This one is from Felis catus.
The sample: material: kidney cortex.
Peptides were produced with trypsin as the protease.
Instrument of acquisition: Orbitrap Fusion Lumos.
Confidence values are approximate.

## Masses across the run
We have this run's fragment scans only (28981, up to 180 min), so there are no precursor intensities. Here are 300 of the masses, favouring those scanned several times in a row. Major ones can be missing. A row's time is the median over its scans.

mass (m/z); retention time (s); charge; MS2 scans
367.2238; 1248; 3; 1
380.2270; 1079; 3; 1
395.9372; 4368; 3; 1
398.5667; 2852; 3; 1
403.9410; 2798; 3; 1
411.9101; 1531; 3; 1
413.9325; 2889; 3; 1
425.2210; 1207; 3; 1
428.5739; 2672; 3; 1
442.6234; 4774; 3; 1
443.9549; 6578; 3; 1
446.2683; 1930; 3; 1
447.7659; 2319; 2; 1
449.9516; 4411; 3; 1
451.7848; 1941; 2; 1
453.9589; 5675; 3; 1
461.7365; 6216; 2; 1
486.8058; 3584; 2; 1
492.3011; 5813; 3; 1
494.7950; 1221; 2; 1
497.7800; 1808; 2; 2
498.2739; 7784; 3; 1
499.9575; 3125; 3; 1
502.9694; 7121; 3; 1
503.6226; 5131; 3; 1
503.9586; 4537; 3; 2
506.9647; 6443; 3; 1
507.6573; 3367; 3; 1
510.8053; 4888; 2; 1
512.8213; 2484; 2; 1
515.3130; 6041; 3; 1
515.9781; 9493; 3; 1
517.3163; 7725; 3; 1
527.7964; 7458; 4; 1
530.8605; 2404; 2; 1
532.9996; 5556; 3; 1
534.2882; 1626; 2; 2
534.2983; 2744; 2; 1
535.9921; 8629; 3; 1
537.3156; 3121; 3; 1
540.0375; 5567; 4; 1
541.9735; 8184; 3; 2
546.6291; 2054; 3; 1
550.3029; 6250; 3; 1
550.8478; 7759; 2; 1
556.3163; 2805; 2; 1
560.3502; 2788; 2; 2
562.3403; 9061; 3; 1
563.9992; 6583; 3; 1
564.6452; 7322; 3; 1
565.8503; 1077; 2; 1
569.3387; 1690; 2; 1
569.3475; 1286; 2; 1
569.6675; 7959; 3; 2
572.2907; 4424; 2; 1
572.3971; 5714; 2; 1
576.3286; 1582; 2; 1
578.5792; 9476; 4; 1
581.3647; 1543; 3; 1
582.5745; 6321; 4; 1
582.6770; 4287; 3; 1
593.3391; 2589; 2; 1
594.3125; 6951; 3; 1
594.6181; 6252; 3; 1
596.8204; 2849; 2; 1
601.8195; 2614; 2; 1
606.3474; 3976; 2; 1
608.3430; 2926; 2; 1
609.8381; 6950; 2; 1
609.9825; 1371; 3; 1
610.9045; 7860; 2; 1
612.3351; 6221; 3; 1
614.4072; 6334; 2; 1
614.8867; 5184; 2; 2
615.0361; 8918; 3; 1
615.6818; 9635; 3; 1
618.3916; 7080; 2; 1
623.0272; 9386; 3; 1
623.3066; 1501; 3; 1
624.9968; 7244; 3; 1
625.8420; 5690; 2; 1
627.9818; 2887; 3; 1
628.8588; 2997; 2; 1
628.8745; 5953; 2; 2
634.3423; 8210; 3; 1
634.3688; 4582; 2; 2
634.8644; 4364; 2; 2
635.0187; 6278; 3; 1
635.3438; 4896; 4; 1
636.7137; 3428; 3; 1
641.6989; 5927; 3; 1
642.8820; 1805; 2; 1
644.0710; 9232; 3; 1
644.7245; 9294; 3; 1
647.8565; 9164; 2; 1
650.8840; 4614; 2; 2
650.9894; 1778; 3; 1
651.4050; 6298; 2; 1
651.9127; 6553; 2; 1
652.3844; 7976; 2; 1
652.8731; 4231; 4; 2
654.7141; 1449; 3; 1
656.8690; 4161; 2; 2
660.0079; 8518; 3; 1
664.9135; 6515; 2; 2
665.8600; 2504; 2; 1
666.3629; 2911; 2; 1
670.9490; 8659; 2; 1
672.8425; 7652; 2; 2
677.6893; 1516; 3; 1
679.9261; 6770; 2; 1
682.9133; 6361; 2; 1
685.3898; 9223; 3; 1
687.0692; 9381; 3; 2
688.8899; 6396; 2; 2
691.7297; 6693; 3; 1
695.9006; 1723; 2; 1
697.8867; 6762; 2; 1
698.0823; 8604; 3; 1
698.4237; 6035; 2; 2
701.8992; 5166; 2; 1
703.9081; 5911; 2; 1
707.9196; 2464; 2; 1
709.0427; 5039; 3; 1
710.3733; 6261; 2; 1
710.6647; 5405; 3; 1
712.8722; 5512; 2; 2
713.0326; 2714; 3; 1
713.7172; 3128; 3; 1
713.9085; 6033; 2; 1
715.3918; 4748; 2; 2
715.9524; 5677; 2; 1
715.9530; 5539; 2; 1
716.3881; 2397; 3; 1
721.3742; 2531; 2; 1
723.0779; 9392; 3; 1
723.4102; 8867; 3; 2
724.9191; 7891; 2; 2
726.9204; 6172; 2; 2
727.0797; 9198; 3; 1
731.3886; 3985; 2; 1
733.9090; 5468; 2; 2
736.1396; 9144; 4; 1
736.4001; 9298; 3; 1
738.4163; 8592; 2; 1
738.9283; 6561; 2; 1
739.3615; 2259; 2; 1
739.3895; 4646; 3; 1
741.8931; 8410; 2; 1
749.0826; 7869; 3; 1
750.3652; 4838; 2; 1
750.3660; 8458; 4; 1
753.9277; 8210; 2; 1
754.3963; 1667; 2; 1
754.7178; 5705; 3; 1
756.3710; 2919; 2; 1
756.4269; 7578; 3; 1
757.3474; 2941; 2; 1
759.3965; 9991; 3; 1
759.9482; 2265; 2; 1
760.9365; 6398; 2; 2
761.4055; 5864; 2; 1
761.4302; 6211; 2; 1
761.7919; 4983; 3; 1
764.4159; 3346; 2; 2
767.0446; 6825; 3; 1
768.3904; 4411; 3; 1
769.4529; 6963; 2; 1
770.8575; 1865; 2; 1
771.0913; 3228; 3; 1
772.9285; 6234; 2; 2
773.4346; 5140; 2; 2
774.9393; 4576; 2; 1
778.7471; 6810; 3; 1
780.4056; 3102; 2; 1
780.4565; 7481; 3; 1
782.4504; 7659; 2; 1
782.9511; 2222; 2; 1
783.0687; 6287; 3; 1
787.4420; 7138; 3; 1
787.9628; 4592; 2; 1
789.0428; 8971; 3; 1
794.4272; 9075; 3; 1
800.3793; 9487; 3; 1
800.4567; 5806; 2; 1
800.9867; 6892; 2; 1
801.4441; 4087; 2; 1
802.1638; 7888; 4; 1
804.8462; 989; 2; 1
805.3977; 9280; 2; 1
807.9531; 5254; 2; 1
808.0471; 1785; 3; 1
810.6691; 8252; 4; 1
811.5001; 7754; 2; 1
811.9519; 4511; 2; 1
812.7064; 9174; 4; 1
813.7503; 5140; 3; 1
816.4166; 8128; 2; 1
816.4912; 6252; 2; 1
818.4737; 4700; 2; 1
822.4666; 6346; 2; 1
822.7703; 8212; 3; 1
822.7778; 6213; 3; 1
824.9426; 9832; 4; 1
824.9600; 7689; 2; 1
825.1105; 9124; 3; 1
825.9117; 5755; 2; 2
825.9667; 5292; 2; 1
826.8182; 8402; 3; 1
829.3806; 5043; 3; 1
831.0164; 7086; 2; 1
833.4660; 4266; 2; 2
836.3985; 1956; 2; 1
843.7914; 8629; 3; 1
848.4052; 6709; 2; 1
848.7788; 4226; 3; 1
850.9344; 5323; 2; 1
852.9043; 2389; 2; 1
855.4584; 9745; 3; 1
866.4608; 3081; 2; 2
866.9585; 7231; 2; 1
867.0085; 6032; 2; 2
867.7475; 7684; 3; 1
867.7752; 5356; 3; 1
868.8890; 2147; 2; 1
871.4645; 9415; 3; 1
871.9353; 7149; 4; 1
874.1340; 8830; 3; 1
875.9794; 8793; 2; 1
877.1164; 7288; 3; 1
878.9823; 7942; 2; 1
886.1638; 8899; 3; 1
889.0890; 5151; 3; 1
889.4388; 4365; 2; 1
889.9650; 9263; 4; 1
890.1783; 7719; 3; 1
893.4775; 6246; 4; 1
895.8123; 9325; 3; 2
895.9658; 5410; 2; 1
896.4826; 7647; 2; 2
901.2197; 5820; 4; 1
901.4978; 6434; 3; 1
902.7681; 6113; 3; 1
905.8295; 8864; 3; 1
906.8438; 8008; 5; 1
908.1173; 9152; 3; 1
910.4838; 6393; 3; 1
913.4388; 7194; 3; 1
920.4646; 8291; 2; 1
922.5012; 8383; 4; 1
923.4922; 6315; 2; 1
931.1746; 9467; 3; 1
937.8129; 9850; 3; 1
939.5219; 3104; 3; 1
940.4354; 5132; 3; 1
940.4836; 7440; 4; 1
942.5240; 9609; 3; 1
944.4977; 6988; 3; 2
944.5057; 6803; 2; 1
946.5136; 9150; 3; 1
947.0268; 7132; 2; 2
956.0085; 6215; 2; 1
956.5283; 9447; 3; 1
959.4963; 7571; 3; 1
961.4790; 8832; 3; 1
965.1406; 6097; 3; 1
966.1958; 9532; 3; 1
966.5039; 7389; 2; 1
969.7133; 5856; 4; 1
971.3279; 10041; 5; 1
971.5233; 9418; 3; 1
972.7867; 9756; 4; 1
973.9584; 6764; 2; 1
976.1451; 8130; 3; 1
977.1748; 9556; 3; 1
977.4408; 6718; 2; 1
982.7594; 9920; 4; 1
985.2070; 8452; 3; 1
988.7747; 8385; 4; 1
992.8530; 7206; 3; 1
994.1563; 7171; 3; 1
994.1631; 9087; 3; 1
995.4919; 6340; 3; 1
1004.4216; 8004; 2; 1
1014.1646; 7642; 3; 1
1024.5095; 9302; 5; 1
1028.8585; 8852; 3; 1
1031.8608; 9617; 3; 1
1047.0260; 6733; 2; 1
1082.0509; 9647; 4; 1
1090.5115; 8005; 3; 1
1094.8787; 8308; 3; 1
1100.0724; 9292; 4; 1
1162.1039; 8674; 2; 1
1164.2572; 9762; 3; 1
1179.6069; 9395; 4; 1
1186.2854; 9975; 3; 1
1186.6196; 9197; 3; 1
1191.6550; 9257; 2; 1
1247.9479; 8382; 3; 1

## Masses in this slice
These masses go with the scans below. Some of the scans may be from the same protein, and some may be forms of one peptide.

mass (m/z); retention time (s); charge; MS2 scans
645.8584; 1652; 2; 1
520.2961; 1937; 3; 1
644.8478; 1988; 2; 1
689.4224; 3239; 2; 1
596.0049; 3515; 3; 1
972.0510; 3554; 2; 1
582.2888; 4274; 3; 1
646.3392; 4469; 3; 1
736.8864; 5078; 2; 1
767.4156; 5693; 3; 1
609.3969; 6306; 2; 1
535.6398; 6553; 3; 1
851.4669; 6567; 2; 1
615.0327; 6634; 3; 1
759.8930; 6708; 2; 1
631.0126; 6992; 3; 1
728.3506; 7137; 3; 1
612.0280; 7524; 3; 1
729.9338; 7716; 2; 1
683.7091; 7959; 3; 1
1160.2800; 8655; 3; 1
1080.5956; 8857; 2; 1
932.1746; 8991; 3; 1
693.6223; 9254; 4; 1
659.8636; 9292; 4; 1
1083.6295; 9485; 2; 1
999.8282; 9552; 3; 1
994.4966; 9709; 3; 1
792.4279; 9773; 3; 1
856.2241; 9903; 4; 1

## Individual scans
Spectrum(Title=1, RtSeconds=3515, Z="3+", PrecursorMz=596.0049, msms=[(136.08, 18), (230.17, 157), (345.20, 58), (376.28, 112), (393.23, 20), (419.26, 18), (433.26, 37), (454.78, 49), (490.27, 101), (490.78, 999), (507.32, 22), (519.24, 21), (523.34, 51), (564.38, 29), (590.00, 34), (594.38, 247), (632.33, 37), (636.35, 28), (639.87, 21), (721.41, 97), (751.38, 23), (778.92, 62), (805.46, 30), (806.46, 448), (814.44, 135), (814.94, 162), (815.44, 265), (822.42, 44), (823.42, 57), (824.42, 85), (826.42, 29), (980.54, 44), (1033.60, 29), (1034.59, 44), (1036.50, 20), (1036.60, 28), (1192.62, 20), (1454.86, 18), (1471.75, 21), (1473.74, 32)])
Peak annotations:
m/z 376.28: y1 +K[+229.1629]
m/z 523.34: y2 +F
m/z 594.38: y3 +A
m/z 806.46: y5 +PD
m/z 639.87: y7(2+) +K[+229.1629]D
m/z 721.41: y8(2+) +Y
m/z 345.20: b1 +[+229.1629]-D
m/z 433.26: b3(2+) +YK[+229.1629]
m/z 980.54: b4 +D
m/z 490.78: b4(2+)
m/z 1192.62: b6 +PD
m/z 632.33: b7(2+) +A
m/z 590.00: p-H2O(3+)
m/z 636.35: internal YK[+229.1629]D
m/z 136.08: imm Y
m/z 230.17: intact tag
Call: [+229.1629]-DYK[+229.1629]DPDAFK[+229.1629] [99%]
From: Flavin-containing monooxygenase (LOC101086441, A0ABI7WA93)

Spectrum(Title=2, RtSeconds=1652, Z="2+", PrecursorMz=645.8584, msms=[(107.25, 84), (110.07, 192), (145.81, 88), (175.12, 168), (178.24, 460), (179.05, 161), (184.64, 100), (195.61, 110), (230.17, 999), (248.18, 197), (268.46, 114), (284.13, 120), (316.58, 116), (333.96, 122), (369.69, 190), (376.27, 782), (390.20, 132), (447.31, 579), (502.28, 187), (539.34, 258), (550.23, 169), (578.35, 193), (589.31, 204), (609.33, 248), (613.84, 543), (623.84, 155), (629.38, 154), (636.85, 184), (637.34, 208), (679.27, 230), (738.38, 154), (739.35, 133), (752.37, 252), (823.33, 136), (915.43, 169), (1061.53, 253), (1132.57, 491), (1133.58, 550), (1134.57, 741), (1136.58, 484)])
Peak annotations:
m/z 376.27: y1 +K[+229.1629]
m/z 539.34: y2 +Y
m/z 502.28: b3 +[+229.1629]-GTN
m/z 589.31: b4 +S
m/z 752.37: b5 +Y
m/z 636.85: p-H2O(2+)
m/z 637.34: p-NH3(2+)
m/z 230.17: intact tag
Call: [+229.1629]-GTNSYYK[+229.1629] [95%]
From: Poly [ADP-ribose] polymerase (PARP1, A0ABI7WKR3)

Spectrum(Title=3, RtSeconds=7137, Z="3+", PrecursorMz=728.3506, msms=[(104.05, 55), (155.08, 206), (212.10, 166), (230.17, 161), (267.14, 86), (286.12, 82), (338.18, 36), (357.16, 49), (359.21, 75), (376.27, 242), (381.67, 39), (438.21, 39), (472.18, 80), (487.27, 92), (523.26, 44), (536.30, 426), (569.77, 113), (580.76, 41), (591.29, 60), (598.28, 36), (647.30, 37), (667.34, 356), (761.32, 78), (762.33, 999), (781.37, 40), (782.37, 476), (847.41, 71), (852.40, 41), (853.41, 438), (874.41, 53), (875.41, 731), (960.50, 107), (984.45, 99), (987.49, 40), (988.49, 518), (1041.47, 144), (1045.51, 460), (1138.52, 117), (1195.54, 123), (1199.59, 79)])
Peak annotations:
m/z 376.27: y1 +K[+229.1629]
m/z 536.30: y2 +C[+57.0215]
m/z 667.34: y3 +M
m/z 782.37: y4 +D
m/z 853.41: y5 +A
m/z 984.45: y6 +M
m/z 1041.47: y7 +G
m/z 1138.52: y8 +P
m/z 569.77: y8(2+)
m/z 1195.54: y9 +G
m/z 598.28: y9(2+)
m/z 359.21: b1 +[+229.1629]-E
m/z 487.27: b2 +Q
m/z 647.30: b3 +C[+57.0215]
m/z 762.33: b4 +D
m/z 875.41: b5 +L
m/z 988.49: b6 +L
m/z 1045.51: b7 +G
m/z 1199.59: b9 +PG
m/z 847.41: a5
m/z 960.50: a6
m/z 155.08: internal GP
m/z 212.10: internal GPG
m/z 286.12: internal PGM
m/z 357.16: internal PGMA
m/z 472.18: internal PGMAD
m/z 104.05: imm M
m/z 230.17: intact tag
Call: [+229.1629]-EQC[+57.0215]DLLGPGMADMC[+57.0215]K[+229.1629] [99%]
From: Prosaposin (PSAP, A0ABI7YHN0)

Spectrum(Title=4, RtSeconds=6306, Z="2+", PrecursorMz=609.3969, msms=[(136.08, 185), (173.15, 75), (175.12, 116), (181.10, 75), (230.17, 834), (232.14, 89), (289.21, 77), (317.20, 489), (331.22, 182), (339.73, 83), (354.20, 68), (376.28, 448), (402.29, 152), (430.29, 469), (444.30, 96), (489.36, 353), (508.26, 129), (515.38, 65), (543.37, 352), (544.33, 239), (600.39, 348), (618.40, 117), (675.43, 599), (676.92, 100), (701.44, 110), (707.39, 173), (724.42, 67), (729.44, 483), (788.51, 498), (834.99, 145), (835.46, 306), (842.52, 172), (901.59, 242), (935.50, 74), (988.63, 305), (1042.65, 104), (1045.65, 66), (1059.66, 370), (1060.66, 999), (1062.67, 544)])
Peak annotations:
m/z 376.28: y1 +K[+229.1629]
m/z 489.36: y2 +L
m/z 618.40: y3 +E
m/z 675.43: y4 +G
m/z 788.51: y5 +L
m/z 901.59: y6 +I
m/z 317.20: b1 +[+229.1629]-S
m/z 430.29: b2 +I
m/z 543.37: b3 +L
m/z 600.39: b4 +G
m/z 729.44: b5 +E
m/z 842.52: b6 +L
m/z 289.21: a1
m/z 402.29: a2
m/z 515.38: a3
m/z 701.44: a5
m/z 230.17: intact tag
Call: [+229.1629]-SILGELK[+229.1629] [95%]
From: X-prolyl aminopeptidase 1 (XPNPEP1, A0ABI7W044)

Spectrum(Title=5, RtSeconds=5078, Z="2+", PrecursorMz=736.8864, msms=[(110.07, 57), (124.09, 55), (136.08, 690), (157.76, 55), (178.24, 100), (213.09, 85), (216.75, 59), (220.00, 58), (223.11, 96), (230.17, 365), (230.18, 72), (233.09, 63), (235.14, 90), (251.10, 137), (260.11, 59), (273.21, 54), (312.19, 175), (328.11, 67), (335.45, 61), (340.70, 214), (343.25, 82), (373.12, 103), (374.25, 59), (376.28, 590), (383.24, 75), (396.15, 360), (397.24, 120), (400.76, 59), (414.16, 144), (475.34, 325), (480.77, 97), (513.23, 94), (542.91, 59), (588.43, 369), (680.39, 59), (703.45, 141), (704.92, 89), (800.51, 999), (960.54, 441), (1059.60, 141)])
Peak annotations:
m/z 376.28: y1 +K[+229.1629]
m/z 475.34: y2 +V
m/z 588.43: y3 +L
m/z 703.45: y4 +D
m/z 800.51: y5 +P
m/z 400.76: y5(2+)
m/z 960.54: y6 +C[+57.0215]
m/z 480.77: y6(2+)
m/z 1059.60: y7 +V
m/z 251.10: b2 +YS
m/z 414.16: b3 +Y
m/z 513.23: b4 +V
m/z 233.09: b2-H2O
m/z 396.15: b3-H2O
m/z 223.11: a2
m/z 213.09: internal PD
m/z 260.11: internal VC[+57.0215]
m/z 373.12: internal C[+57.0215]PD
m/z 136.08: imm Y
m/z 230.17: intact tag
Call: YSYVC[+57.0215]PDLVK[+229.1629] [99%]
From: Actin related protein 3 (ACTR3, A0ABI7YX96)

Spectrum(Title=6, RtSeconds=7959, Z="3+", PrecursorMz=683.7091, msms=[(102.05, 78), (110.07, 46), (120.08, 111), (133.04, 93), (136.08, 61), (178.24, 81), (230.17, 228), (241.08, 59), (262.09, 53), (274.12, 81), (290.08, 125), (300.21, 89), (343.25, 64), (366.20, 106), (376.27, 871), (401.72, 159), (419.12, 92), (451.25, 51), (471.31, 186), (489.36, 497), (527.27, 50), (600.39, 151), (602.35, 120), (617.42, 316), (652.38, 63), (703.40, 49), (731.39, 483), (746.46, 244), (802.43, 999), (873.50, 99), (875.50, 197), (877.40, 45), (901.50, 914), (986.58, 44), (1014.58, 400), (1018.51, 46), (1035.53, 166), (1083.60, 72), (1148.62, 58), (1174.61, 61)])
Peak annotations:
m/z 376.27: y1 +K[+229.1629]
m/z 489.36: y2 +L
m/z 617.42: y3 +Q
m/z 746.46: y4 +E
m/z 875.50: y5 +E
m/z 1035.53: y6 +C[+57.0215]
m/z 1148.62: y7 +L
m/z 343.25: b1 +[+229.1629]-L
m/z 471.31: b2 +Q
m/z 602.35: b3 +M
m/z 731.39: b4 +E
m/z 802.43: b5 +A
m/z 901.50: b6 +V
m/z 1014.58: b7 +L
m/z 1174.61: b8 +C[+57.0215]
m/z 600.39: y3-NH3
m/z 1018.51: y6-NH3
m/z 703.40: a4
m/z 873.50: a6
m/z 262.09: internal C[+57.0215]E-CO
m/z 274.12: internal LC[+57.0215]
m/z 290.08: internal C[+57.0215]E
m/z 419.12: internal C[+57.0215]EE
m/z 102.05: imm E
m/z 133.04: imm C(cam)
m/z 230.17: intact tag
Call: [+229.1629]-LQMEAVLC[+57.0215]EEQLK[+229.1629] [99%]
From: Plectin (PYGM, A0ABI7VTX6)

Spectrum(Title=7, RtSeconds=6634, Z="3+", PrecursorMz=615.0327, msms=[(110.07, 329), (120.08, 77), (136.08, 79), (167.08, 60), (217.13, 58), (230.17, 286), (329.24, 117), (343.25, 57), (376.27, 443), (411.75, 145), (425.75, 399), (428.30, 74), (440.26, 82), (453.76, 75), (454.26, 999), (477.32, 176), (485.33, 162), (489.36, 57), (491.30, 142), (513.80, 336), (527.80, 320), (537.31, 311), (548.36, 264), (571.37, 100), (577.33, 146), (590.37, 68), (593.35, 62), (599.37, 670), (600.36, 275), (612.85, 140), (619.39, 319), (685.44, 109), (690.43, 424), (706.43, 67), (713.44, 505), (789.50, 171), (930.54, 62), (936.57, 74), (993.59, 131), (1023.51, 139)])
Peak annotations:
m/z 376.27: y1 +K[+229.1629]
m/z 477.32: y2 +T
m/z 548.36: y3 +A
m/z 619.39: y4 +A
m/z 690.43: y5 +A
m/z 789.50: y6 +V
m/z 936.57: y7 +F
m/z 993.59: y8 +G
m/z 600.36: b4
m/z 713.44: b5 +L
m/z 425.75: b6(2+) +H
m/z 454.26: b7(2+) +G
m/z 527.80: b8(2+) +F
m/z 577.33: b9(2+) +V
m/z 612.85: b10(2+) +A
m/z 685.44: a5
m/z 110.07: imm H
m/z 120.08: imm F
m/z 230.17: intact tag
Call: [+229.1629]-ALEGLHGFVAAATK[+229.1629] [98%]
From: Plectin (PYGM, A0ABI7VTX6)

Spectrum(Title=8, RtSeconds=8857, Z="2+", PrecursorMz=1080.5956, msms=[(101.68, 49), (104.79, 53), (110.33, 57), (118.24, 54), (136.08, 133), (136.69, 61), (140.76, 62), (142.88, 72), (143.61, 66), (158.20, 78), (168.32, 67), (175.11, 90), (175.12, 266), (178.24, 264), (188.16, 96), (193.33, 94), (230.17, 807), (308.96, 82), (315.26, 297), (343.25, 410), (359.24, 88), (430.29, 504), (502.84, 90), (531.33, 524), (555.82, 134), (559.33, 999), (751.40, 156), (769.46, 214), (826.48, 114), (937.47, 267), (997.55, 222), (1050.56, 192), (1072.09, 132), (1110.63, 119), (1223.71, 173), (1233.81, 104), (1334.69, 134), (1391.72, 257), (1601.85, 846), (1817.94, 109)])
Peak annotations:
m/z 175.12: y1 +R
m/z 359.24: y3 +LA
m/z 751.40: y6 +YTQ
m/z 937.47: y8 +GE
m/z 1050.56: y9 +L
m/z 1334.69: y12 +GNL
m/z 1391.72: y13 +G
m/z 1601.85: y15 +PL
m/z 1817.94: y17 +SE
m/z 343.25: b1 +[+229.1629]-L
m/z 430.29: b2 +S
m/z 559.33: b3 +E
m/z 769.46: b5 +PL
m/z 826.48: b6 +G
m/z 997.55: b8 +GN
m/z 1110.63: b9 +L
m/z 1223.71: b10 +L
m/z 315.26: a1
m/z 531.33: a3
m/z 1072.09: p-NH3(2+)
m/z 136.08: imm Y
m/z 230.17: intact tag
Call: [+229.1629]-LSEPLGGNLLGEYTQLAR [99%]
From: CN hydrolase domain-containing protein (NIT1, A0ABI7YBL3)

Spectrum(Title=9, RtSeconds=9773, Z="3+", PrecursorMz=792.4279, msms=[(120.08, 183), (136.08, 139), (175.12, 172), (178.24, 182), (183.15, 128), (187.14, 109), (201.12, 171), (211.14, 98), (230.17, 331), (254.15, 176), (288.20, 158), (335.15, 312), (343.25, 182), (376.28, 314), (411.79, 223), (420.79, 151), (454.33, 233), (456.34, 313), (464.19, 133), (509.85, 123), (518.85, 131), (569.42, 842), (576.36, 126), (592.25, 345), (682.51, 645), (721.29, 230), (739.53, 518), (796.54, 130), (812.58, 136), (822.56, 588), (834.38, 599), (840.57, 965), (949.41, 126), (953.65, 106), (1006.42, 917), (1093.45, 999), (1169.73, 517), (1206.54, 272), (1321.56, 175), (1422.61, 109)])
Peak annotations:
m/z 175.12: y1 +R
m/z 335.15: y2 +C[+57.0215]
m/z 464.19: y3 +E
m/z 592.25: y4 +Q
m/z 721.29: y5 +E
m/z 834.38: y6 +L
m/z 949.41: y7 +D
m/z 1006.42: y8 +G
m/z 1093.45: y9 +S
m/z 1206.54: y10 +L
m/z 1321.56: y11 +D
m/z 1422.61: y12 +T
m/z 343.25: b1 +[+229.1629]-L
m/z 456.34: b2 +L
m/z 569.42: b3 +L
m/z 682.51: b4 +L
m/z 739.53: b5 +G
m/z 840.57: b6 +T
m/z 953.65: b7 +L
m/z 1169.73: b9 +TD
m/z 822.56: b6-H2O
m/z 812.58: a6
m/z 201.12: internal LS
m/z 230.17: intact tag
Call: [+229.1629]-LLLLGTLTDLSGDLEQEC[+57.0215]R [99%]
From: CST complex subunit CTC1 (CTC1, A0ABI8AJV6)

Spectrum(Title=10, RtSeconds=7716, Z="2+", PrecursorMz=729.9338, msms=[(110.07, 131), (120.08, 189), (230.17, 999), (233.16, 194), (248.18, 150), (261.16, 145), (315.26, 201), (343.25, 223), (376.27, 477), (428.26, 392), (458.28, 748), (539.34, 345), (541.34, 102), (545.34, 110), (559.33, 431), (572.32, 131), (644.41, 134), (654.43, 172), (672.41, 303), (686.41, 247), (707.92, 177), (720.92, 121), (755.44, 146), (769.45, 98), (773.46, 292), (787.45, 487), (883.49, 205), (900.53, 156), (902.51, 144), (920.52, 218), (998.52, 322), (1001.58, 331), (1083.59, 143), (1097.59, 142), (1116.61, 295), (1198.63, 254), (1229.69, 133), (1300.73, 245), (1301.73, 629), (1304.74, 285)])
Peak annotations:
m/z 376.27: y1 +K[+229.1629]
m/z 539.34: y2 +Y
m/z 686.41: y3 +F
m/z 787.45: y4 +T
m/z 900.53: y5 +I
m/z 1001.58: y6 +T
m/z 1116.61: y7 +D
m/z 343.25: b1 +[+229.1629]-L
m/z 458.28: b2 +D
m/z 559.33: b3 +T
m/z 672.41: b4 +I
m/z 773.46: b5 +T
m/z 920.52: b6 +F
m/z 1083.59: b7 +Y
m/z 755.44: b5-H2O
m/z 902.51: b6-H2O
m/z 315.26: a1
m/z 644.41: a4
m/z 720.92: p-H2O(2+)
m/z 120.08: imm F
m/z 230.17: intact tag
Call: [+229.1629]-LDTITFYK[+229.1629] [99%]
From: Endoplasmic reticulum resident protein 29 (ERP29, A0ABI8AEB0)

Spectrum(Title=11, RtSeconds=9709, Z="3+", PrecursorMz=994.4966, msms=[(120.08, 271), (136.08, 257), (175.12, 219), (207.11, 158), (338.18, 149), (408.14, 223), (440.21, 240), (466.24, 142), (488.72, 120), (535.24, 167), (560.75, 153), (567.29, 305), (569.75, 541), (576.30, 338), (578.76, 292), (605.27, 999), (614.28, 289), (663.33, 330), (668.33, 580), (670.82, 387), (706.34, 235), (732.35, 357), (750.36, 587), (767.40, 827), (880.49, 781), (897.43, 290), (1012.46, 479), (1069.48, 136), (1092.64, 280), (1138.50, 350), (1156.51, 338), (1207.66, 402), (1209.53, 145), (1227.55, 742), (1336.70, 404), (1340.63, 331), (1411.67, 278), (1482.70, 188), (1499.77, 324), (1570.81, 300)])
Peak annotations:
m/z 175.12: y1 +R
m/z 338.18: y2 +Y
m/z 466.24: y3 +Q
m/z 567.29: y4 +T
m/z 668.33: y5 +T
m/z 767.40: y6 +V
m/z 880.49: y7 +I
m/z 1092.64: y9 +VL
m/z 1207.66: y10 +D
m/z 1336.70: y11 +E
m/z 1499.77: y12 +Y
m/z 1570.81: y13 +A
m/z 576.30: b4
m/z 663.33: b5 +S
m/z 750.36: b6 +S
m/z 897.43: b7 +F
m/z 1012.46: b8 +D
m/z 1069.48: b9 +G
m/z 1156.51: b10 +S
m/z 1227.55: b11 +A
m/z 1340.63: b12 +L
m/z 1411.67: b13 +A
m/z 1482.70: b14 +A
m/z 732.35: b6-H2O
m/z 1138.50: b10-H2O
m/z 1209.53: b11-H2O
m/z 408.14: internal YED
m/z 120.08: imm F
m/z 136.08: imm Y
Call: [+229.1629]-MGSASSFDGSALAAYEDVLIVTTQYR [99%]
From: Carboxylesterase 5A (CES5A, Q8I034)

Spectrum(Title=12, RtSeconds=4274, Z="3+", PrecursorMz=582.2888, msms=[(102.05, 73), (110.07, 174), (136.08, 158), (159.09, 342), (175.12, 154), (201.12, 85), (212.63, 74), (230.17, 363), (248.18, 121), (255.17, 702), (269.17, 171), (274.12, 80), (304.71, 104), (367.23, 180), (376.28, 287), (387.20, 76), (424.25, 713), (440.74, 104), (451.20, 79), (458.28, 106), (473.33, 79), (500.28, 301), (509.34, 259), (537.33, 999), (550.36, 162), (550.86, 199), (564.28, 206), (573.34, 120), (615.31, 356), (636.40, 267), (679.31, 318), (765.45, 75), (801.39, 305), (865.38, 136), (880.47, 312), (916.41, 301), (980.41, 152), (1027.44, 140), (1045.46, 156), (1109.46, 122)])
Peak annotations:
m/z 175.12: y1 +R
m/z 451.20: y3 +M[+15.9949]E
m/z 564.28: y4 +L
m/z 679.31: y5 +D
m/z 865.38: y6 +W
m/z 980.41: y7 +D
m/z 1109.46: y8 +E
m/z 367.23: b1 +[+229.1629]-H
m/z 424.25: b2 +G
m/z 212.63: b2(2+)
m/z 537.33: b3 +I
m/z 269.17: b3(2+)
m/z 636.40: b4 +V
m/z 765.45: b5 +E
m/z 880.47: b6 +D
m/z 440.74: b6(2+)
m/z 387.20: y3-CH4SO
m/z 500.28: y4-CH4SO
m/z 615.31: y5-CH4SO
m/z 801.39: y6-CH4SO
m/z 916.41: y7-CH4SO
m/z 1045.46: y8-CH4SO
m/z 509.34: a3
m/z 102.05: imm E
m/z 110.07: imm H
m/z 159.09: imm W
m/z 230.17: intact tag
Call: [+229.1629]-HGIVEDWDLM[+15.9949]ER [99%]
From: Actin related protein 3 (ACTR3, A0ABI7YX96)

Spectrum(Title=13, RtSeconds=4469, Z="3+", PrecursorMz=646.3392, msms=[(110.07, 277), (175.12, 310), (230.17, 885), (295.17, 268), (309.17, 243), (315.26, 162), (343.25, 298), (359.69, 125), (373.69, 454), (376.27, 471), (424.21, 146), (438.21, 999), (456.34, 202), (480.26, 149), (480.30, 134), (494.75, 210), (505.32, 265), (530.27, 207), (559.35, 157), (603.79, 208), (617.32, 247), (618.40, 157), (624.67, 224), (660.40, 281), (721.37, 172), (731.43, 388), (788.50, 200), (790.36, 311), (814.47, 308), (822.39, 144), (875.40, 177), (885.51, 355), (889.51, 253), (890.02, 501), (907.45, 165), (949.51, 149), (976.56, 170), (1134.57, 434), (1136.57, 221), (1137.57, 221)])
Peak annotations:
m/z 175.12: y1 +R
m/z 559.35: y5
m/z 660.40: y6 +T
m/z 731.43: y7 +A
m/z 949.51: y9 +AM[+15.9949]
m/z 480.26: b2 +[+229.1629]-YS
m/z 617.32: b3 +H
m/z 309.17: b3(2+)
m/z 373.69: b4(2+) +E
m/z 875.40: b5 +E
m/z 438.21: b5(2+)
m/z 494.75: b6(2+) +I
m/z 530.27: b7(2+) +A
m/z 603.79: b8(2+) +M[+15.9949]
m/z 814.47: y8-CH4SO
m/z 885.51: y9-CH4SO
m/z 110.07: imm H
m/z 230.17: intact tag
Call: [+229.1629]-YSHEEIAM[+15.9949]ATVTALR [99%]
From: Fructose-bisphosphate aldolase (ALDOA, A0ABI7ZTN8)

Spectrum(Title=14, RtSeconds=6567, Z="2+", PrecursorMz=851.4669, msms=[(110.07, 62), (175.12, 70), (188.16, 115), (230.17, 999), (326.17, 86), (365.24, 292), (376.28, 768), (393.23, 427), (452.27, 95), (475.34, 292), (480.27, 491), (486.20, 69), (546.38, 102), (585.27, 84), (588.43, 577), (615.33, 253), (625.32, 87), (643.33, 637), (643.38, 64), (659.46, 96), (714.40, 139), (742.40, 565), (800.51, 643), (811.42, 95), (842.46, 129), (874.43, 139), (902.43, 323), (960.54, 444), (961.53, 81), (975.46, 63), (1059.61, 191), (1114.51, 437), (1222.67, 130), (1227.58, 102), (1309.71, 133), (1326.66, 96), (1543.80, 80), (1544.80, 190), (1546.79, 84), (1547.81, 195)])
Compared with scan 5, the neutral mass is about 229.16 Da heavier. The peaks in common include that scan's y1, y2, y3, y5, y6 and y7. Shifted by that mass: scan 5's b2 to 480.27, b3 to 643.33, b4 to 742.40.
Peak annotations:
m/z 376.28: y1 +K[+229.1629]
m/z 475.34: y2 +V
m/z 588.43: y3 +L
m/z 800.51: y5 +PD
m/z 960.54: y6 +C[+57.0215]
m/z 1059.61: y7 +V
m/z 1222.67: y8 +Y
m/z 1309.71: y9 +S
m/z 393.23: b1 +[+229.1629]-Y
m/z 480.27: b2 +S
m/z 643.33: b3 +Y
m/z 742.40: b4 +V
m/z 902.43: b5 +C[+57.0215]
m/z 1114.51: b7 +PD
m/z 1227.58: b8 +L
m/z 1326.66: b9 +V
m/z 625.32: b3-H2O
m/z 365.24: a1
m/z 452.27: a2
m/z 615.33: a3
m/z 714.40: a4
m/z 874.43: a5
m/z 842.46: p-H2O(2+)
m/z 326.17: internal PDL
m/z 486.20: internal C[+57.0215]PDL
m/z 230.17: intact tag
Call: [+229.1629]-YSYVC[+57.0215]PDLVK[+229.1629] [99%]
From: Actin related protein 3 (ACTR3, A0ABI7YX96)

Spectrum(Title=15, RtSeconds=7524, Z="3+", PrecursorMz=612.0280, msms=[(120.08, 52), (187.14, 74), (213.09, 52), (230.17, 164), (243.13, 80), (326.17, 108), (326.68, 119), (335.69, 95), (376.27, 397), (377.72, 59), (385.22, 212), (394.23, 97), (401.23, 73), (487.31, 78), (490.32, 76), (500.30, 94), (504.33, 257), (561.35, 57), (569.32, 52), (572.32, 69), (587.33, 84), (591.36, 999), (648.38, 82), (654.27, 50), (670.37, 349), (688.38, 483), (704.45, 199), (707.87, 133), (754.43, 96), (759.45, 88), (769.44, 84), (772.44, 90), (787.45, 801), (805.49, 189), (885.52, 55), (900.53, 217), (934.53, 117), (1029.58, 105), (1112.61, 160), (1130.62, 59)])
Peak annotations:
m/z 376.27: y1 +K[+229.1629]
m/z 504.33: y2 +Q
m/z 591.36: y3 +S
m/z 704.45: y4 +I
m/z 805.49: y5 +T
m/z 934.53: y6 +E
m/z 401.23: b2 +[+229.1629]-GN
m/z 500.30: b3 +V
m/z 587.33: b4 +S
m/z 688.38: b5 +T
m/z 787.45: b6 +V
m/z 900.53: b7 +I
m/z 1029.58: b8 +E
m/z 1130.62: b9 +T
m/z 487.31: y2-NH3
m/z 569.32: b4-H2O
m/z 670.37: b5-H2O
m/z 769.44: b6-H2O
m/z 1112.61: b9-H2O
m/z 759.45: a6
m/z 243.13: internal IE
m/z 230.17: intact tag
Call: [+229.1629]-GNVSTVIETISQK[+229.1629] [99%]
From: Acyl-CoA dehydrogenase family member 9 (ACAD9, A0ABI7WV79)
Probably co-isolated: [+229.1629]-SAPSVTLFPPSNEELSANK[+229.1629], 4+, precursor 612.34. Ions: y2 490.32, y3 561.35, b4 572.32, y4 648.38, b6 772.44, b7 885.52

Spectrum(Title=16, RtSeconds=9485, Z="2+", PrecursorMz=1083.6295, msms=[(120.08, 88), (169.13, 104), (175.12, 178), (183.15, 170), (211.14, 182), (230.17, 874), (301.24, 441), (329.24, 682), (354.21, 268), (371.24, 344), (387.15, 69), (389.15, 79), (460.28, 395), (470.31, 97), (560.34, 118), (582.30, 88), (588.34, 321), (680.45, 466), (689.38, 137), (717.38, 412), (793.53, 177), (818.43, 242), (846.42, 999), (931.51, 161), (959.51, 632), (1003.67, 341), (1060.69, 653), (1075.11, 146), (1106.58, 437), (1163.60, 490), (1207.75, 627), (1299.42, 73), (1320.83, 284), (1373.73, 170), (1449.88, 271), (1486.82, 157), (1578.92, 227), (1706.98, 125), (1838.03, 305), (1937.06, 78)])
Peak annotations:
m/z 175.12: y1 +R
m/z 371.24: y3 +PV
m/z 470.31: y4 +V
m/z 680.45: y6 +PI
m/z 793.53: y7 +L
m/z 1003.67: y9 +PI
m/z 1060.69: y10 +G
m/z 1207.75: y11 +F
m/z 1320.83: y12 +I
m/z 1449.88: y13 +E
m/z 1578.92: y14 +E
m/z 1706.98: y15 +Q
m/z 1838.03: y16 +M
m/z 329.24: b1 +[+229.1629]-V
m/z 460.28: b2 +M
m/z 588.34: b3 +Q
m/z 717.38: b4 +E
m/z 846.42: b5 +E
m/z 959.51: b6 +I
m/z 1106.58: b7 +F
m/z 1163.60: b8 +G
m/z 1373.73: b10 +PI
m/z 1486.82: b11 +L
m/z 354.21: y3-NH3
m/z 301.24: a1
m/z 560.34: a3
m/z 689.38: a4
m/z 818.43: a5
m/z 931.51: a6
m/z 1075.11: p-NH3(2+)
m/z 183.15: internal PI-CO
m/z 211.14: internal PI
m/z 387.15: internal QEE
m/z 389.15: internal MQE
m/z 120.08: imm F
m/z 230.17: intact tag
Call: [+229.1629]-VMQEEIFGPILPIVPVR [99%]
From: Aldehyde dehydrogenase (ALDH3A2, A0ABI7XY13)

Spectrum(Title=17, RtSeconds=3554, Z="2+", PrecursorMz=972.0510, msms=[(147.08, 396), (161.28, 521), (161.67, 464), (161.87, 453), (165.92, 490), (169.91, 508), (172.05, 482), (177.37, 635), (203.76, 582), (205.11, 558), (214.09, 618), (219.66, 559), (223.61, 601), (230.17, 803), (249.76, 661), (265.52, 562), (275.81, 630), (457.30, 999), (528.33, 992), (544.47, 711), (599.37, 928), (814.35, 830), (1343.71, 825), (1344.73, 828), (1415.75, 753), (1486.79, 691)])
Peak annotations:
m/z 1343.71: y12
m/z 457.30: b3 +[+229.1629]-AGV
m/z 528.33: b4 +A
m/z 599.37: b5 +A
m/z 230.17: intact tag
Call: [+229.1629]-AGVAAPVTQVTVQSTQR selected as M+1 [60%]
From: Plectin (PYGM, A0ABI7VTX6), if the peptide is right

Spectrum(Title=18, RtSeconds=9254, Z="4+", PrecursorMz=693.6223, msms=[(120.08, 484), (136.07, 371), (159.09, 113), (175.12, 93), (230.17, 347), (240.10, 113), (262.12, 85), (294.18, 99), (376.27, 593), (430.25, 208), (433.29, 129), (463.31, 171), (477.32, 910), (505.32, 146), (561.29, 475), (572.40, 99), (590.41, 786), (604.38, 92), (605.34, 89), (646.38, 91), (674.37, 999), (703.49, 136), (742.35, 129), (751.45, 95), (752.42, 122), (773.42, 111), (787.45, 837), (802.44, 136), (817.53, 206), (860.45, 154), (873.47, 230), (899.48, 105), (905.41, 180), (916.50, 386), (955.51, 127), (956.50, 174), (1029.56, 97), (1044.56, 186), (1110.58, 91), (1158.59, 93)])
Peak annotations:
m/z 376.27: y1 +K[+229.1629]
m/z 477.32: y2 +T
m/z 590.41: y3 +L
m/z 703.49: y4 +I
m/z 817.53: y5 +N
m/z 430.25: b2 +[+229.1629]-AE
m/z 561.29: b3 +M
m/z 674.37: b4 +L
m/z 787.45: b5 +I
m/z 916.50: b6 +E
m/z 1044.56: b7 +Q
m/z 1158.59: b8 +N
m/z 572.40: y3-H2O
m/z 646.38: a4
m/z 262.12: internal NF
m/z 120.08: imm F
m/z 136.07: imm Y
m/z 230.17: intact tag
Call: [+229.1629]-AEMLIEQNTDGVNFYNILTK[+229.1629] [99%]
From: Carboxypeptidase (SCPEP1, A0ABI7ZWC6)

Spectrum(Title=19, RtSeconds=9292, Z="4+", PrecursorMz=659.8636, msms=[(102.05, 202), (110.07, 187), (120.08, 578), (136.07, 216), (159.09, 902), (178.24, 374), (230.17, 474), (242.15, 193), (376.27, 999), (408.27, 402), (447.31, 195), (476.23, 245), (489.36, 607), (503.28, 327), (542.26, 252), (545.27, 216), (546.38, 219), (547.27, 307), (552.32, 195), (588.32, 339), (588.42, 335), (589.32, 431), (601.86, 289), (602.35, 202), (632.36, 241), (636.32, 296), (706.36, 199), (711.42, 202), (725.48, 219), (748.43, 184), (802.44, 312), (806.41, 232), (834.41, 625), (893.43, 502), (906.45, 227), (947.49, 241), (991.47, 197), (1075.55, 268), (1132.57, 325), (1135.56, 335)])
Peak annotations:
m/z 376.27: y1 +K[+229.1629]
m/z 489.36: y2 +L
m/z 588.42: y3 +V
m/z 725.48: y4 +H
m/z 552.32: y7(2+) +SYQ
m/z 601.86: y8(2+) +V
m/z 503.28: b2 +[+229.1629]-LC[+57.0215]
m/z 893.43: b5 +FQD
m/z 1135.56: b7 +LE
m/z 102.05: imm E
m/z 110.07: imm H
m/z 120.08: imm F
m/z 136.07: imm Y
m/z 159.09: imm W
m/z 230.17: intact tag
Call: [+229.1629]-LC[+57.0215]FQDLEWLVSYQHVLK[+229.1629] [99%]
From: Carboxylesterase 5A (CES5A, Q8I034)

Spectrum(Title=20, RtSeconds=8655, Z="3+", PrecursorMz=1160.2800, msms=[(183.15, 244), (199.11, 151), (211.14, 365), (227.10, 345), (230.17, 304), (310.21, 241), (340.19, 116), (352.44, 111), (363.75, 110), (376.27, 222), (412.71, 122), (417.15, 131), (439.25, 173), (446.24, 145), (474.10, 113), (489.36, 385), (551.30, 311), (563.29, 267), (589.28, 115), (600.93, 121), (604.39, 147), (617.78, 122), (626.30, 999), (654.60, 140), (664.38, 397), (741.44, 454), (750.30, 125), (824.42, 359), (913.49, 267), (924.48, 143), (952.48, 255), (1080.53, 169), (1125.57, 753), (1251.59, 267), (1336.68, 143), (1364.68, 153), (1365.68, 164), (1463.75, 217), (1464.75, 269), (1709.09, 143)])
Peak annotations:
m/z 376.27: y1 +K[+229.1629]
m/z 489.36: y2 +L
m/z 604.39: y3 +D
m/z 741.44: y4 +H
m/z 913.49: y6 +GD
m/z 1125.57: y8 +PD
m/z 563.29: y8(2+)
m/z 551.30: b3 +[+229.1629]-YAS
m/z 664.38: b4 +I
m/z 824.42: b5 +C[+57.0215]
m/z 952.48: b6 +Q
m/z 1080.53: b7 +Q
m/z 1251.59: b9 +NG
m/z 1364.68: b10 +I
m/z 1463.75: b11 +V
m/z 924.48: a6
m/z 1336.68: a10
m/z 183.15: internal PI-CO
m/z 199.11: internal EP-CO
m/z 211.14: internal PI
m/z 227.10: internal EP
m/z 310.21: internal IVP
m/z 340.19: internal PEI
m/z 417.15: internal C[+57.0215]QQ
m/z 439.25: internal PIVE
m/z 230.17: intact tag
m/z 1365.68: b10 iso1
m/z 1464.75: b11 iso1
Call: [+229.1629]-YASIC[+57.0215]QQNGIVPIVEPEILPDGDHDLK[+229.1629] [99%]
From: Fructose-bisphosphate aldolase (ALDOA, A0ABI7ZTN8)

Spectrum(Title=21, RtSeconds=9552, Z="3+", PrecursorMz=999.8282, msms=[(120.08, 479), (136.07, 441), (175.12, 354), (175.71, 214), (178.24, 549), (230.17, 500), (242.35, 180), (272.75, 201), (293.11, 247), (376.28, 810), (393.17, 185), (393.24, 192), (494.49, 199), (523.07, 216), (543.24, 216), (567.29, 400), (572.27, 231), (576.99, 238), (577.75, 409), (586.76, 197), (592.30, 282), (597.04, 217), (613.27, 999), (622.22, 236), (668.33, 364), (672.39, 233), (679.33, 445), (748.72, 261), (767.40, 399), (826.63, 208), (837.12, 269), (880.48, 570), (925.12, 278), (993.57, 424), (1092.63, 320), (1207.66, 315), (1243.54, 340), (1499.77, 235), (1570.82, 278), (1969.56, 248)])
Against scan 11, the neutral mass is about 15.99 Da heavier. Shared peaks include that scan's y4, y5, y6, y7, y9, y10, y12 and y13. Moved by the same mass: that scan's b4 to 592.30, b5 to 679.33, b11 to 1243.54.
Peak annotations:
m/z 175.12: y1 +R
m/z 567.29: y4 +TQY
m/z 668.33: y5 +T
m/z 767.40: y6 +V
m/z 880.48: y7 +I
m/z 993.57: y8 +L
m/z 1092.63: y9 +V
m/z 1207.66: y10 +D
m/z 1499.77: y12 +YE
m/z 1570.82: y13 +A
m/z 592.30: b4
m/z 679.33: b5 +S
m/z 1243.54: b11
m/z 293.11: internal YE
m/z 393.17: internal TQY
m/z 120.08: imm F
m/z 136.07: imm Y
m/z 230.17: intact tag
Call: [+229.1629]-M[+15.9949]GSASSFDGSALAAYEDVLIVTTQYR [99%]
From: Carboxylesterase 5A (CES5A, Q8I034)

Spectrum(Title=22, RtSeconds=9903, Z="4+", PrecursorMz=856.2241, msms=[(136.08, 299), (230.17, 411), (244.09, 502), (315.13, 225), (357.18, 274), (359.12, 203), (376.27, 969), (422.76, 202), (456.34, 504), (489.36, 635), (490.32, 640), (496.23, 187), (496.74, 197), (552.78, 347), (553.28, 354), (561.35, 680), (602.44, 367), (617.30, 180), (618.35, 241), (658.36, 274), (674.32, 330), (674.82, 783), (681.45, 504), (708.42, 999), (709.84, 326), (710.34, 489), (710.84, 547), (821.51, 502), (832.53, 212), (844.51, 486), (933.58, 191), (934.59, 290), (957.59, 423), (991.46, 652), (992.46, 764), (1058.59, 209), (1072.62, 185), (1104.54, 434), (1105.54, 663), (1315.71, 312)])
Peak annotations:
m/z 376.27: y1 +K[+229.1629]
m/z 489.36: y2 +L
m/z 602.44: y3 +L
m/z 832.53: y5 +TE
m/z 933.58: y6 +T
m/z 456.34: b2 +[+229.1629]-LL
m/z 681.45: b4 +PQ
m/z 844.51: b5 +Y
m/z 957.59: b6 +L
m/z 1072.62: b7 +D
m/z 1315.71: b9 +QD
m/z 357.18: internal LDQ
m/z 359.12: internal DQD
m/z 136.08: imm Y
m/z 230.17: intact tag
Call: [+229.1629]-LLPQYLDQDLYVVIN[+0.9840]GGVEETTELLK[+229.1629] [90%]
From: Aldehyde dehydrogenase (ALDH3A2, A0ABI7XY13)

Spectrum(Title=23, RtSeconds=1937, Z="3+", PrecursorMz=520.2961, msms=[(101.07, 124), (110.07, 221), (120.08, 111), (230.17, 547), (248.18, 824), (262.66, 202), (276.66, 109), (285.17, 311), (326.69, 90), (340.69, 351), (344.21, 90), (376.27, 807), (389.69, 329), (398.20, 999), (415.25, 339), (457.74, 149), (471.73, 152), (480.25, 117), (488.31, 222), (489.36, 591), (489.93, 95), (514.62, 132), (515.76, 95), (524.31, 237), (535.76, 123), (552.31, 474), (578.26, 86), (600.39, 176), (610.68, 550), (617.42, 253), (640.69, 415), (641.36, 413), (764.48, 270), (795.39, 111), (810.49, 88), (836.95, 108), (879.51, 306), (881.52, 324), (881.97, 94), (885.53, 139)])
Peak annotations:
m/z 376.27: y1 +K[+229.1629]
m/z 489.36: y2 +L
m/z 617.42: y3 +Q
m/z 764.48: y4 +F
m/z 879.51: y5 +D
m/z 415.25: b2 +[+229.1629]-AN
m/z 552.31: b3 +H
m/z 276.66: b3(2+)
m/z 340.69: b4(2+) +Q
m/z 795.39: b5 +D
m/z 398.20: b5(2+)
m/z 471.73: b6(2+) +F
m/z 535.76: b7(2+) +Q
m/z 600.39: y3-NH3
m/z 389.69: b5-NH3(2+)
m/z 524.31: a3
m/z 514.62: p-NH3(3+)
m/z 101.07: imm Q
m/z 110.07: imm H
m/z 120.08: imm F
m/z 230.17: intact tag
Call: [+229.1629]-ANHQDFQLK[+229.1629] [98%]
From: X-prolyl aminopeptidase 1 (XPNPEP1, A0ABI7W044)

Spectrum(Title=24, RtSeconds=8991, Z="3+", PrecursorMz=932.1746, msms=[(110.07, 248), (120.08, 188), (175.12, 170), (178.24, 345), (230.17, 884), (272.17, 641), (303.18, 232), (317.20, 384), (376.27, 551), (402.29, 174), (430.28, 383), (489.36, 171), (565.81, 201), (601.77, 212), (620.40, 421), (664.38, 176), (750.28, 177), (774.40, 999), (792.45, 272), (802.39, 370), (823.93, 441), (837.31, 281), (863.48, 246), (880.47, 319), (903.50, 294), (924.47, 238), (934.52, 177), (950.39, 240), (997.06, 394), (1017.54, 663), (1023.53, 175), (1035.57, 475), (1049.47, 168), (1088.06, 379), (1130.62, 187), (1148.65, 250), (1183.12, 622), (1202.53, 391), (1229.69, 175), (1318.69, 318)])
Peak annotations:
m/z 376.27: y1 +K[+229.1629]
m/z 489.36: y2 +L
m/z 620.40: y3 +M
m/z 792.45: y5 +GD
m/z 863.48: y6 +A
m/z 934.52: y7 +A
m/z 1035.57: y8 +T
m/z 1148.65: y9 +I
m/z 997.06: y14(2+)
m/z 1183.12: y17(2+) +PC[+57.0215]D
m/z 317.20: b1 +[+229.1629]-S
m/z 430.28: b2 +L
m/z 802.39: b5 +PC[+57.0215]D
m/z 774.40: b9(2+)
m/z 823.93: b10(2+) +V
m/z 1088.06: b16(2+)
m/z 402.29: a2
m/z 230.17: intact tag
Call: [+229.1629]-SLPC[+57.0215]DIC[+57.0215]K[+229.1629]DVITAAGDMLK[+229.1629] [99%]
From: Prosaposin (PSAP, A0ABI7YHN0)

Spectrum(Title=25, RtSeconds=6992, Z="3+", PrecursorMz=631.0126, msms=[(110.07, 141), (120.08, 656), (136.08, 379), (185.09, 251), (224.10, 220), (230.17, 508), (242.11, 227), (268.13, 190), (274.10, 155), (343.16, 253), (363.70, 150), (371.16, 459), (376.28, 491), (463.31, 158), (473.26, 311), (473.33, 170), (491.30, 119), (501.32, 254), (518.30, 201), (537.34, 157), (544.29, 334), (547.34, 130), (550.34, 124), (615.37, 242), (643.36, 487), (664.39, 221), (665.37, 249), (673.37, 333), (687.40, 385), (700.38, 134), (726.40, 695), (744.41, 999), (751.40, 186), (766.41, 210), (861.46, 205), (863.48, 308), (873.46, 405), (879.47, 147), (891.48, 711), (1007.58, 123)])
Peak annotations:
m/z 376.28: y1 +K[+229.1629]
m/z 463.31: y2 +S
m/z 550.34: y3 +S
m/z 665.37: y4 +N[+0.9840]
m/z 766.41: y5 +T
m/z 501.32: b3 +[+229.1629]-ASI
m/z 664.39: b4 +Y
m/z 879.47: b6 +QS
m/z 861.46: b6-H2O
m/z 473.33: a3
m/z 120.08: imm F
m/z 136.08: imm Y
m/z 230.17: intact tag
Call: [+229.1629]-ASIYQSVFTN[+0.9840]SSK[+229.1629] [99%]
From: Flavin-containing monooxygenase (LOC101086441, A0ABI7WA93)

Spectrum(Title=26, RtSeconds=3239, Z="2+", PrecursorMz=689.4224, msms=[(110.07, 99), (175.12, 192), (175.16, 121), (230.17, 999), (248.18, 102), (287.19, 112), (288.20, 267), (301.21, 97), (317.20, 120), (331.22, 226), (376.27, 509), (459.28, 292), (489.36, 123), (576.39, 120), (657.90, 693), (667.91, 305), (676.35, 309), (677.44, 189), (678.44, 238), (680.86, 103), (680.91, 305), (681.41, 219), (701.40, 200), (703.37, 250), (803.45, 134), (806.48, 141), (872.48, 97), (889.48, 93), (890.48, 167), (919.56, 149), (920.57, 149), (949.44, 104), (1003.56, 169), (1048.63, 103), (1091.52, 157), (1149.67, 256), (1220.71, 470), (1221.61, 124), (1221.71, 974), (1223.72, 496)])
Peak annotations:
m/z 376.27: y1 +K[+229.1629]
m/z 489.36: y2 +L
m/z 576.39: y3 +S
m/z 677.44: y4 +T
m/z 806.48: y5 +E
m/z 919.56: y6 +L
m/z 331.22: b1 +[+229.1629]-T
m/z 459.28: b2 +Q
m/z 701.40: b4 +LE
m/z 889.48: b6 +TS
m/z 230.17: intact tag
m/z 920.57: y6 iso1
Call: [+229.1629]-TQLETSLK[+229.1629] [99%]
From: NADP-dependent oxidoreductase domain-containing protein (A0ABI7ZPU9)

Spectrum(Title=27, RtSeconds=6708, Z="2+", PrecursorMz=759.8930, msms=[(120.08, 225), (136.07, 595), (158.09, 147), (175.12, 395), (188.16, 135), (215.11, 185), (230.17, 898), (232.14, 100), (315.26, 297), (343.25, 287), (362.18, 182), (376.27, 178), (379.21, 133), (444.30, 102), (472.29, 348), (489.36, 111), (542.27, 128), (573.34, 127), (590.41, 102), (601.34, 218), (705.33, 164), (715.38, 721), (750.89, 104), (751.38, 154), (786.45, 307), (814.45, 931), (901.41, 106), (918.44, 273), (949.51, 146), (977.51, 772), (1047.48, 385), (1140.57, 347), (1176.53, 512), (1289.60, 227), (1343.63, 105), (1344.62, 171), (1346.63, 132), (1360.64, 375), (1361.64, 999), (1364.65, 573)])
Peak annotations:
m/z 175.12: y1 +R
m/z 232.14: y2 +G
m/z 379.21: y3 +F
m/z 542.27: y4 +Y
m/z 705.33: y5 +Y
m/z 918.44: y7 +NV
m/z 1047.48: y8 +E
m/z 1176.53: y9 +E
m/z 343.25: b1 +[+229.1629]-L
m/z 472.29: b2 +E
m/z 601.34: b3 +E
m/z 715.38: b4 +N
m/z 814.45: b5 +V
m/z 977.51: b6 +Y
m/z 1140.57: b7 +Y
m/z 158.09: y1-NH3
m/z 215.11: y2-NH3
m/z 362.18: y3-NH3
m/z 901.41: y7-NH3
m/z 315.26: a1
m/z 444.30: a2
m/z 573.34: a3
m/z 786.45: a5
m/z 949.51: a6
m/z 750.89: p-H2O(2+)
m/z 751.38: p-NH3(2+)
m/z 120.08: imm F
m/z 136.07: imm Y
m/z 230.17: intact tag
Call: [+229.1629]-LEENVYYFGR [99%]
From: Acyl-CoA dehydrogenase family member 9 (ACAD9, A0ABI7WV79)

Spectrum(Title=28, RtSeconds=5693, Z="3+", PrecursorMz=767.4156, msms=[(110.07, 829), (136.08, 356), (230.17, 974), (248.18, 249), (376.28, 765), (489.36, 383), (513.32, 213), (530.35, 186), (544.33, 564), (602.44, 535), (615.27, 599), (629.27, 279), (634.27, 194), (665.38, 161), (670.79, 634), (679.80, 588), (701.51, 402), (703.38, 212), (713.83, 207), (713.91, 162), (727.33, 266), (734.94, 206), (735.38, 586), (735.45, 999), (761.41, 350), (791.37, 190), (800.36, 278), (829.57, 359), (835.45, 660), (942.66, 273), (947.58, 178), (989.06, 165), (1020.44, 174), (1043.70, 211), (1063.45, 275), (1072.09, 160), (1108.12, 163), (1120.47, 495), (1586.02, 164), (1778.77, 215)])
Peak annotations:
m/z 376.28: y1 +K[+229.1629]
m/z 489.36: y2 +L
m/z 602.44: y3 +I
m/z 701.51: y4 +V
m/z 829.57: y5 +Q
m/z 942.66: y6 +I
m/z 1043.70: y7 +T
m/z 634.27: b3 +[+229.1629]-DC[+57.0215]E
m/z 1063.45: b7
m/z 1120.47: b8 +G
m/z 629.27: b9(2+) +H
m/z 679.80: b10(2+) +T
m/z 800.36: b12(2+) +IQ
m/z 670.79: b10-H2O(2+)
m/z 727.33: b11-H2O(2+)
m/z 791.37: b12-H2O(2+)
m/z 761.41: p-H2O(3+)
m/z 110.07: imm H
m/z 230.17: intact tag
Call: [+229.1629]-DC[+57.0215]EVTNDGHTIQVILK[+229.1629] [99%]
From: Alpha-carbonic anhydrase domain-containing protein (PISD, A0ABI7WBT4)

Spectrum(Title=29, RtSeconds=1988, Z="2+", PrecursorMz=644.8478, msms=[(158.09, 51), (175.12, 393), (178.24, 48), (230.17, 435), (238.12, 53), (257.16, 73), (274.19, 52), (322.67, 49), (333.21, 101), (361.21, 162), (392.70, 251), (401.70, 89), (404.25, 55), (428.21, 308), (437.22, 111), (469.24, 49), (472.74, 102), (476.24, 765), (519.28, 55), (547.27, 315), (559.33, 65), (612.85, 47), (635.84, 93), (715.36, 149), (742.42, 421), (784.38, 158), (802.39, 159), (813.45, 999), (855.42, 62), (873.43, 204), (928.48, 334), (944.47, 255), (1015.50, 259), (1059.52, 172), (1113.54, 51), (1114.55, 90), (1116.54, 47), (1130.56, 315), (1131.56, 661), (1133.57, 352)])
Peak annotations:
m/z 175.12: y1 +R
m/z 274.19: y2 +V
m/z 742.42: y8
m/z 813.45: y9 +A
m/z 928.48: y10 +D
m/z 361.21: b1 +[+229.1629]-M
m/z 476.24: b2 +D
m/z 547.27: b3 +A
m/z 715.36: b5 +PA
m/z 802.39: b6 +S
m/z 873.43: b7 +A
m/z 944.47: b8 +A
m/z 1015.50: b9 +A
m/z 158.09: y1-NH3
m/z 257.16: y2-NH3
m/z 784.38: b6-H2O
m/z 855.42: b7-H2O
m/z 333.21: a1
m/z 519.28: a3
m/z 635.84: p-H2O(2+)
m/z 469.24: internal PASAAA
m/z 230.17: intact tag
Call: [+229.1629]-MDAPASAAAVR [99%]
From: NADP-dependent oxidoreductase domain-containing protein (A0ABI7ZPU9)

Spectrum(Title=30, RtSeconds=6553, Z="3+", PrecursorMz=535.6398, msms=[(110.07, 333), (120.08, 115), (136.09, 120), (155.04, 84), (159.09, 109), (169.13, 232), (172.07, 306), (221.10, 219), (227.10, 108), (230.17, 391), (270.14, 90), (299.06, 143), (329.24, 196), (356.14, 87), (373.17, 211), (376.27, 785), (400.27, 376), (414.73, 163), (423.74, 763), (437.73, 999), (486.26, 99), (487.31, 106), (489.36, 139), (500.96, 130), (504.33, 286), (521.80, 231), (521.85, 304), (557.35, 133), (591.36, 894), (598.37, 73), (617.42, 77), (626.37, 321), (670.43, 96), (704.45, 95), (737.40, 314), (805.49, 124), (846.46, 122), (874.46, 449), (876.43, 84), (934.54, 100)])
Compared with scan 15, the neutral mass is about 229.16 Da lighter. The peaks in common include scan 15's y1, y2, y3, y4, y5 and y6. Moved by the same mass: scan 15's b2 to 172.07.
Peak annotations:
m/z 376.27: y1 +K[+229.1629]
m/z 504.33: y2 +Q
m/z 591.36: y3 +S
m/z 704.45: y4 +I
m/z 805.49: y5 +T
m/z 934.54: y6 +E
m/z 172.07: b2 +GN
m/z 487.31: y2-NH3
m/z 155.04: b2-NH3
m/z 230.17: intact tag
Call: GNVSTVIETISQK[+229.1629] [99%]
From: Acyl-CoA dehydrogenase family member 9 (ACAD9, A0ABI7WV79)

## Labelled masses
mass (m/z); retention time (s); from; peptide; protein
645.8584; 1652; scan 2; [+229.1629]-GTNSYYK[+229.1629]; PARP1
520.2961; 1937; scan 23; [+229.1629]-ANHQDFQLK[+229.1629]; XPNPEP1
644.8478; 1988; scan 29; [+229.1629]-MDAPASAAAVR; NADP-dependent oxidoreductase domain-containing protein (A0ABI7ZPU9)
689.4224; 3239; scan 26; [+229.1629]-TQLETSLK[+229.1629]; NADP-dependent oxidoreductase domain-containing protein (A0ABI7ZPU9)
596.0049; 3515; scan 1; [+229.1629]-DYK[+229.1629]DPDAFK[+229.1629]; Flavin-containing monooxygenase (A0ABI7WA93)
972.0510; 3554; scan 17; [+229.1629]-AGVAAPVTQVTVQSTQR selected as M+1 (uncertain); PYGM, if the peptide is right
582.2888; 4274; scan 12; [+229.1629]-HGIVEDWDLM[+15.9949]ER; ACTR3
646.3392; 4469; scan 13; [+229.1629]-YSHEEIAM[+15.9949]ATVTALR; ALDOA
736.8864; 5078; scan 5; YSYVC[+57.0215]PDLVK[+229.1629]; ACTR3
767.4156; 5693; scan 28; [+229.1629]-DC[+57.0215]EVTNDGHTIQVILK[+229.1629]; PISD
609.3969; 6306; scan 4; [+229.1629]-SILGELK[+229.1629]; XPNPEP1
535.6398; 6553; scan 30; GNVSTVIETISQK[+229.1629]; ACAD9
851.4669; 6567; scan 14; [+229.1629]-YSYVC[+57.0215]PDLVK[+229.1629]; ACTR3
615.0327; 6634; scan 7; [+229.1629]-ALEGLHGFVAAATK[+229.1629]; PYGM
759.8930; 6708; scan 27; [+229.1629]-LEENVYYFGR; ACAD9
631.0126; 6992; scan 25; [+229.1629]-ASIYQSVFTN[+0.9840]SSK[+229.1629]; Flavin-containing monooxygenase (A0ABI7WA93)
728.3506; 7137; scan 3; [+229.1629]-EQC[+57.0215]DLLGPGMADMC[+57.0215]K[+229.1629]; PSAP
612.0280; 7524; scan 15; [+229.1629]-GNVSTVIETISQK[+229.1629]; ACAD9
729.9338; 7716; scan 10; [+229.1629]-LDTITFYK[+229.1629]; ERP29
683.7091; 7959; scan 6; [+229.1629]-LQMEAVLC[+57.0215]EEQLK[+229.1629]; PYGM
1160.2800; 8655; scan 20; [+229.1629]-YASIC[+57.0215]QQNGIVPIVEPEILPDGDHDLK[+229.1629]; ALDOA
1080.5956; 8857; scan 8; [+229.1629]-LSEPLGGNLLGEYTQLAR; NIT1
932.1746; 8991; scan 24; [+229.1629]-SLPC[+57.0215]DIC[+57.0215]K[+229.1629]DVITAAGDMLK[+229.1629]; PSAP
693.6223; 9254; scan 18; [+229.1629]-AEMLIEQNTDGVNFYNILTK[+229.1629]; SCPEP1
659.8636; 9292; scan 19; [+229.1629]-LC[+57.0215]FQDLEWLVSYQHVLK[+229.1629]; CES5A
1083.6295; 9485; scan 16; [+229.1629]-VMQEEIFGPILPIVPVR; ALDH3A2
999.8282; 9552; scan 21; [+229.1629]-M[+15.9949]GSASSFDGSALAAYEDVLIVTTQYR; CES5A
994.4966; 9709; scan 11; [+229.1629]-MGSASSFDGSALAAYEDVLIVTTQYR; CES5A
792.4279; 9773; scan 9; [+229.1629]-LLLLGTLTDLSGDLEQEC[+57.0215]R; CTC1
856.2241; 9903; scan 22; [+229.1629]-LLPQYLDQDLYVVIN[+0.9840]GGVEETTELLK[+229.1629]; ALDH3A2

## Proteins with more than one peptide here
- Scans 1 and 25: 2 peptides of Flavin-containing monooxygenase (LOC101086441, A0ABI7WA93). These scans cover residues 52-64 and 175-183 of its 532 residues.
- Scans 3 and 24: 2 peptides of Prosaposin (PSAP, A0ABI7YHN0). These scans cover residues 107-125 and 275-289 of its 571 residues.
- Scans 4 and 23: 2 peptides of X-prolyl aminopeptidase 1 (XPNPEP1, A0ABI7W044). These scans cover residues 17-25 and 318-324 of its 671 residues.
- Scans 5, 12 and 14: 2 peptides of Actin related protein 3 (ACTR3, A0ABI7YX96). These scans cover residues 250-261 and 401-410 of its 664 residues.
- Scans 6 and 7: 2 peptides of Plectin (PYGM, A0ABI7VTX6). These scans cover residues 790-802 and 1000-1013 of its 4933 residues. Scan 17 may belong here too.
- Scans 11, 19 and 21: 2 peptides of Carboxylesterase 5A (CES5A, Q8I034). These scans cover residues 93-109 and 151-176 of its 545 residues.
- Scans 13 and 20: 2 peptides of Fructose-bisphosphate aldolase (ALDOA, A0ABI7ZTN8). These scans cover residues 253-279 and 323-337 of its 443 residues.
- Scans 15, 27 and 30: 2 peptides of Acyl-CoA dehydrogenase family member 9 (ACAD9, A0ABI7WV79). These scans cover residues 458-470 and 501-510 of its 621 residues.
- Scans 16 and 22: 2 peptides of Aldehyde dehydrogenase (ALDH3A2, A0ABI7XY13). These scans cover residues 150-175 and 327-343 of its 515 residues.
- Scans 26 and 29: 2 peptides of NADP-dependent oxidoreductase domain-containing protein (A0ABI7ZPU9). These scans cover residues 25-35 and 95-102 of its 333 residues.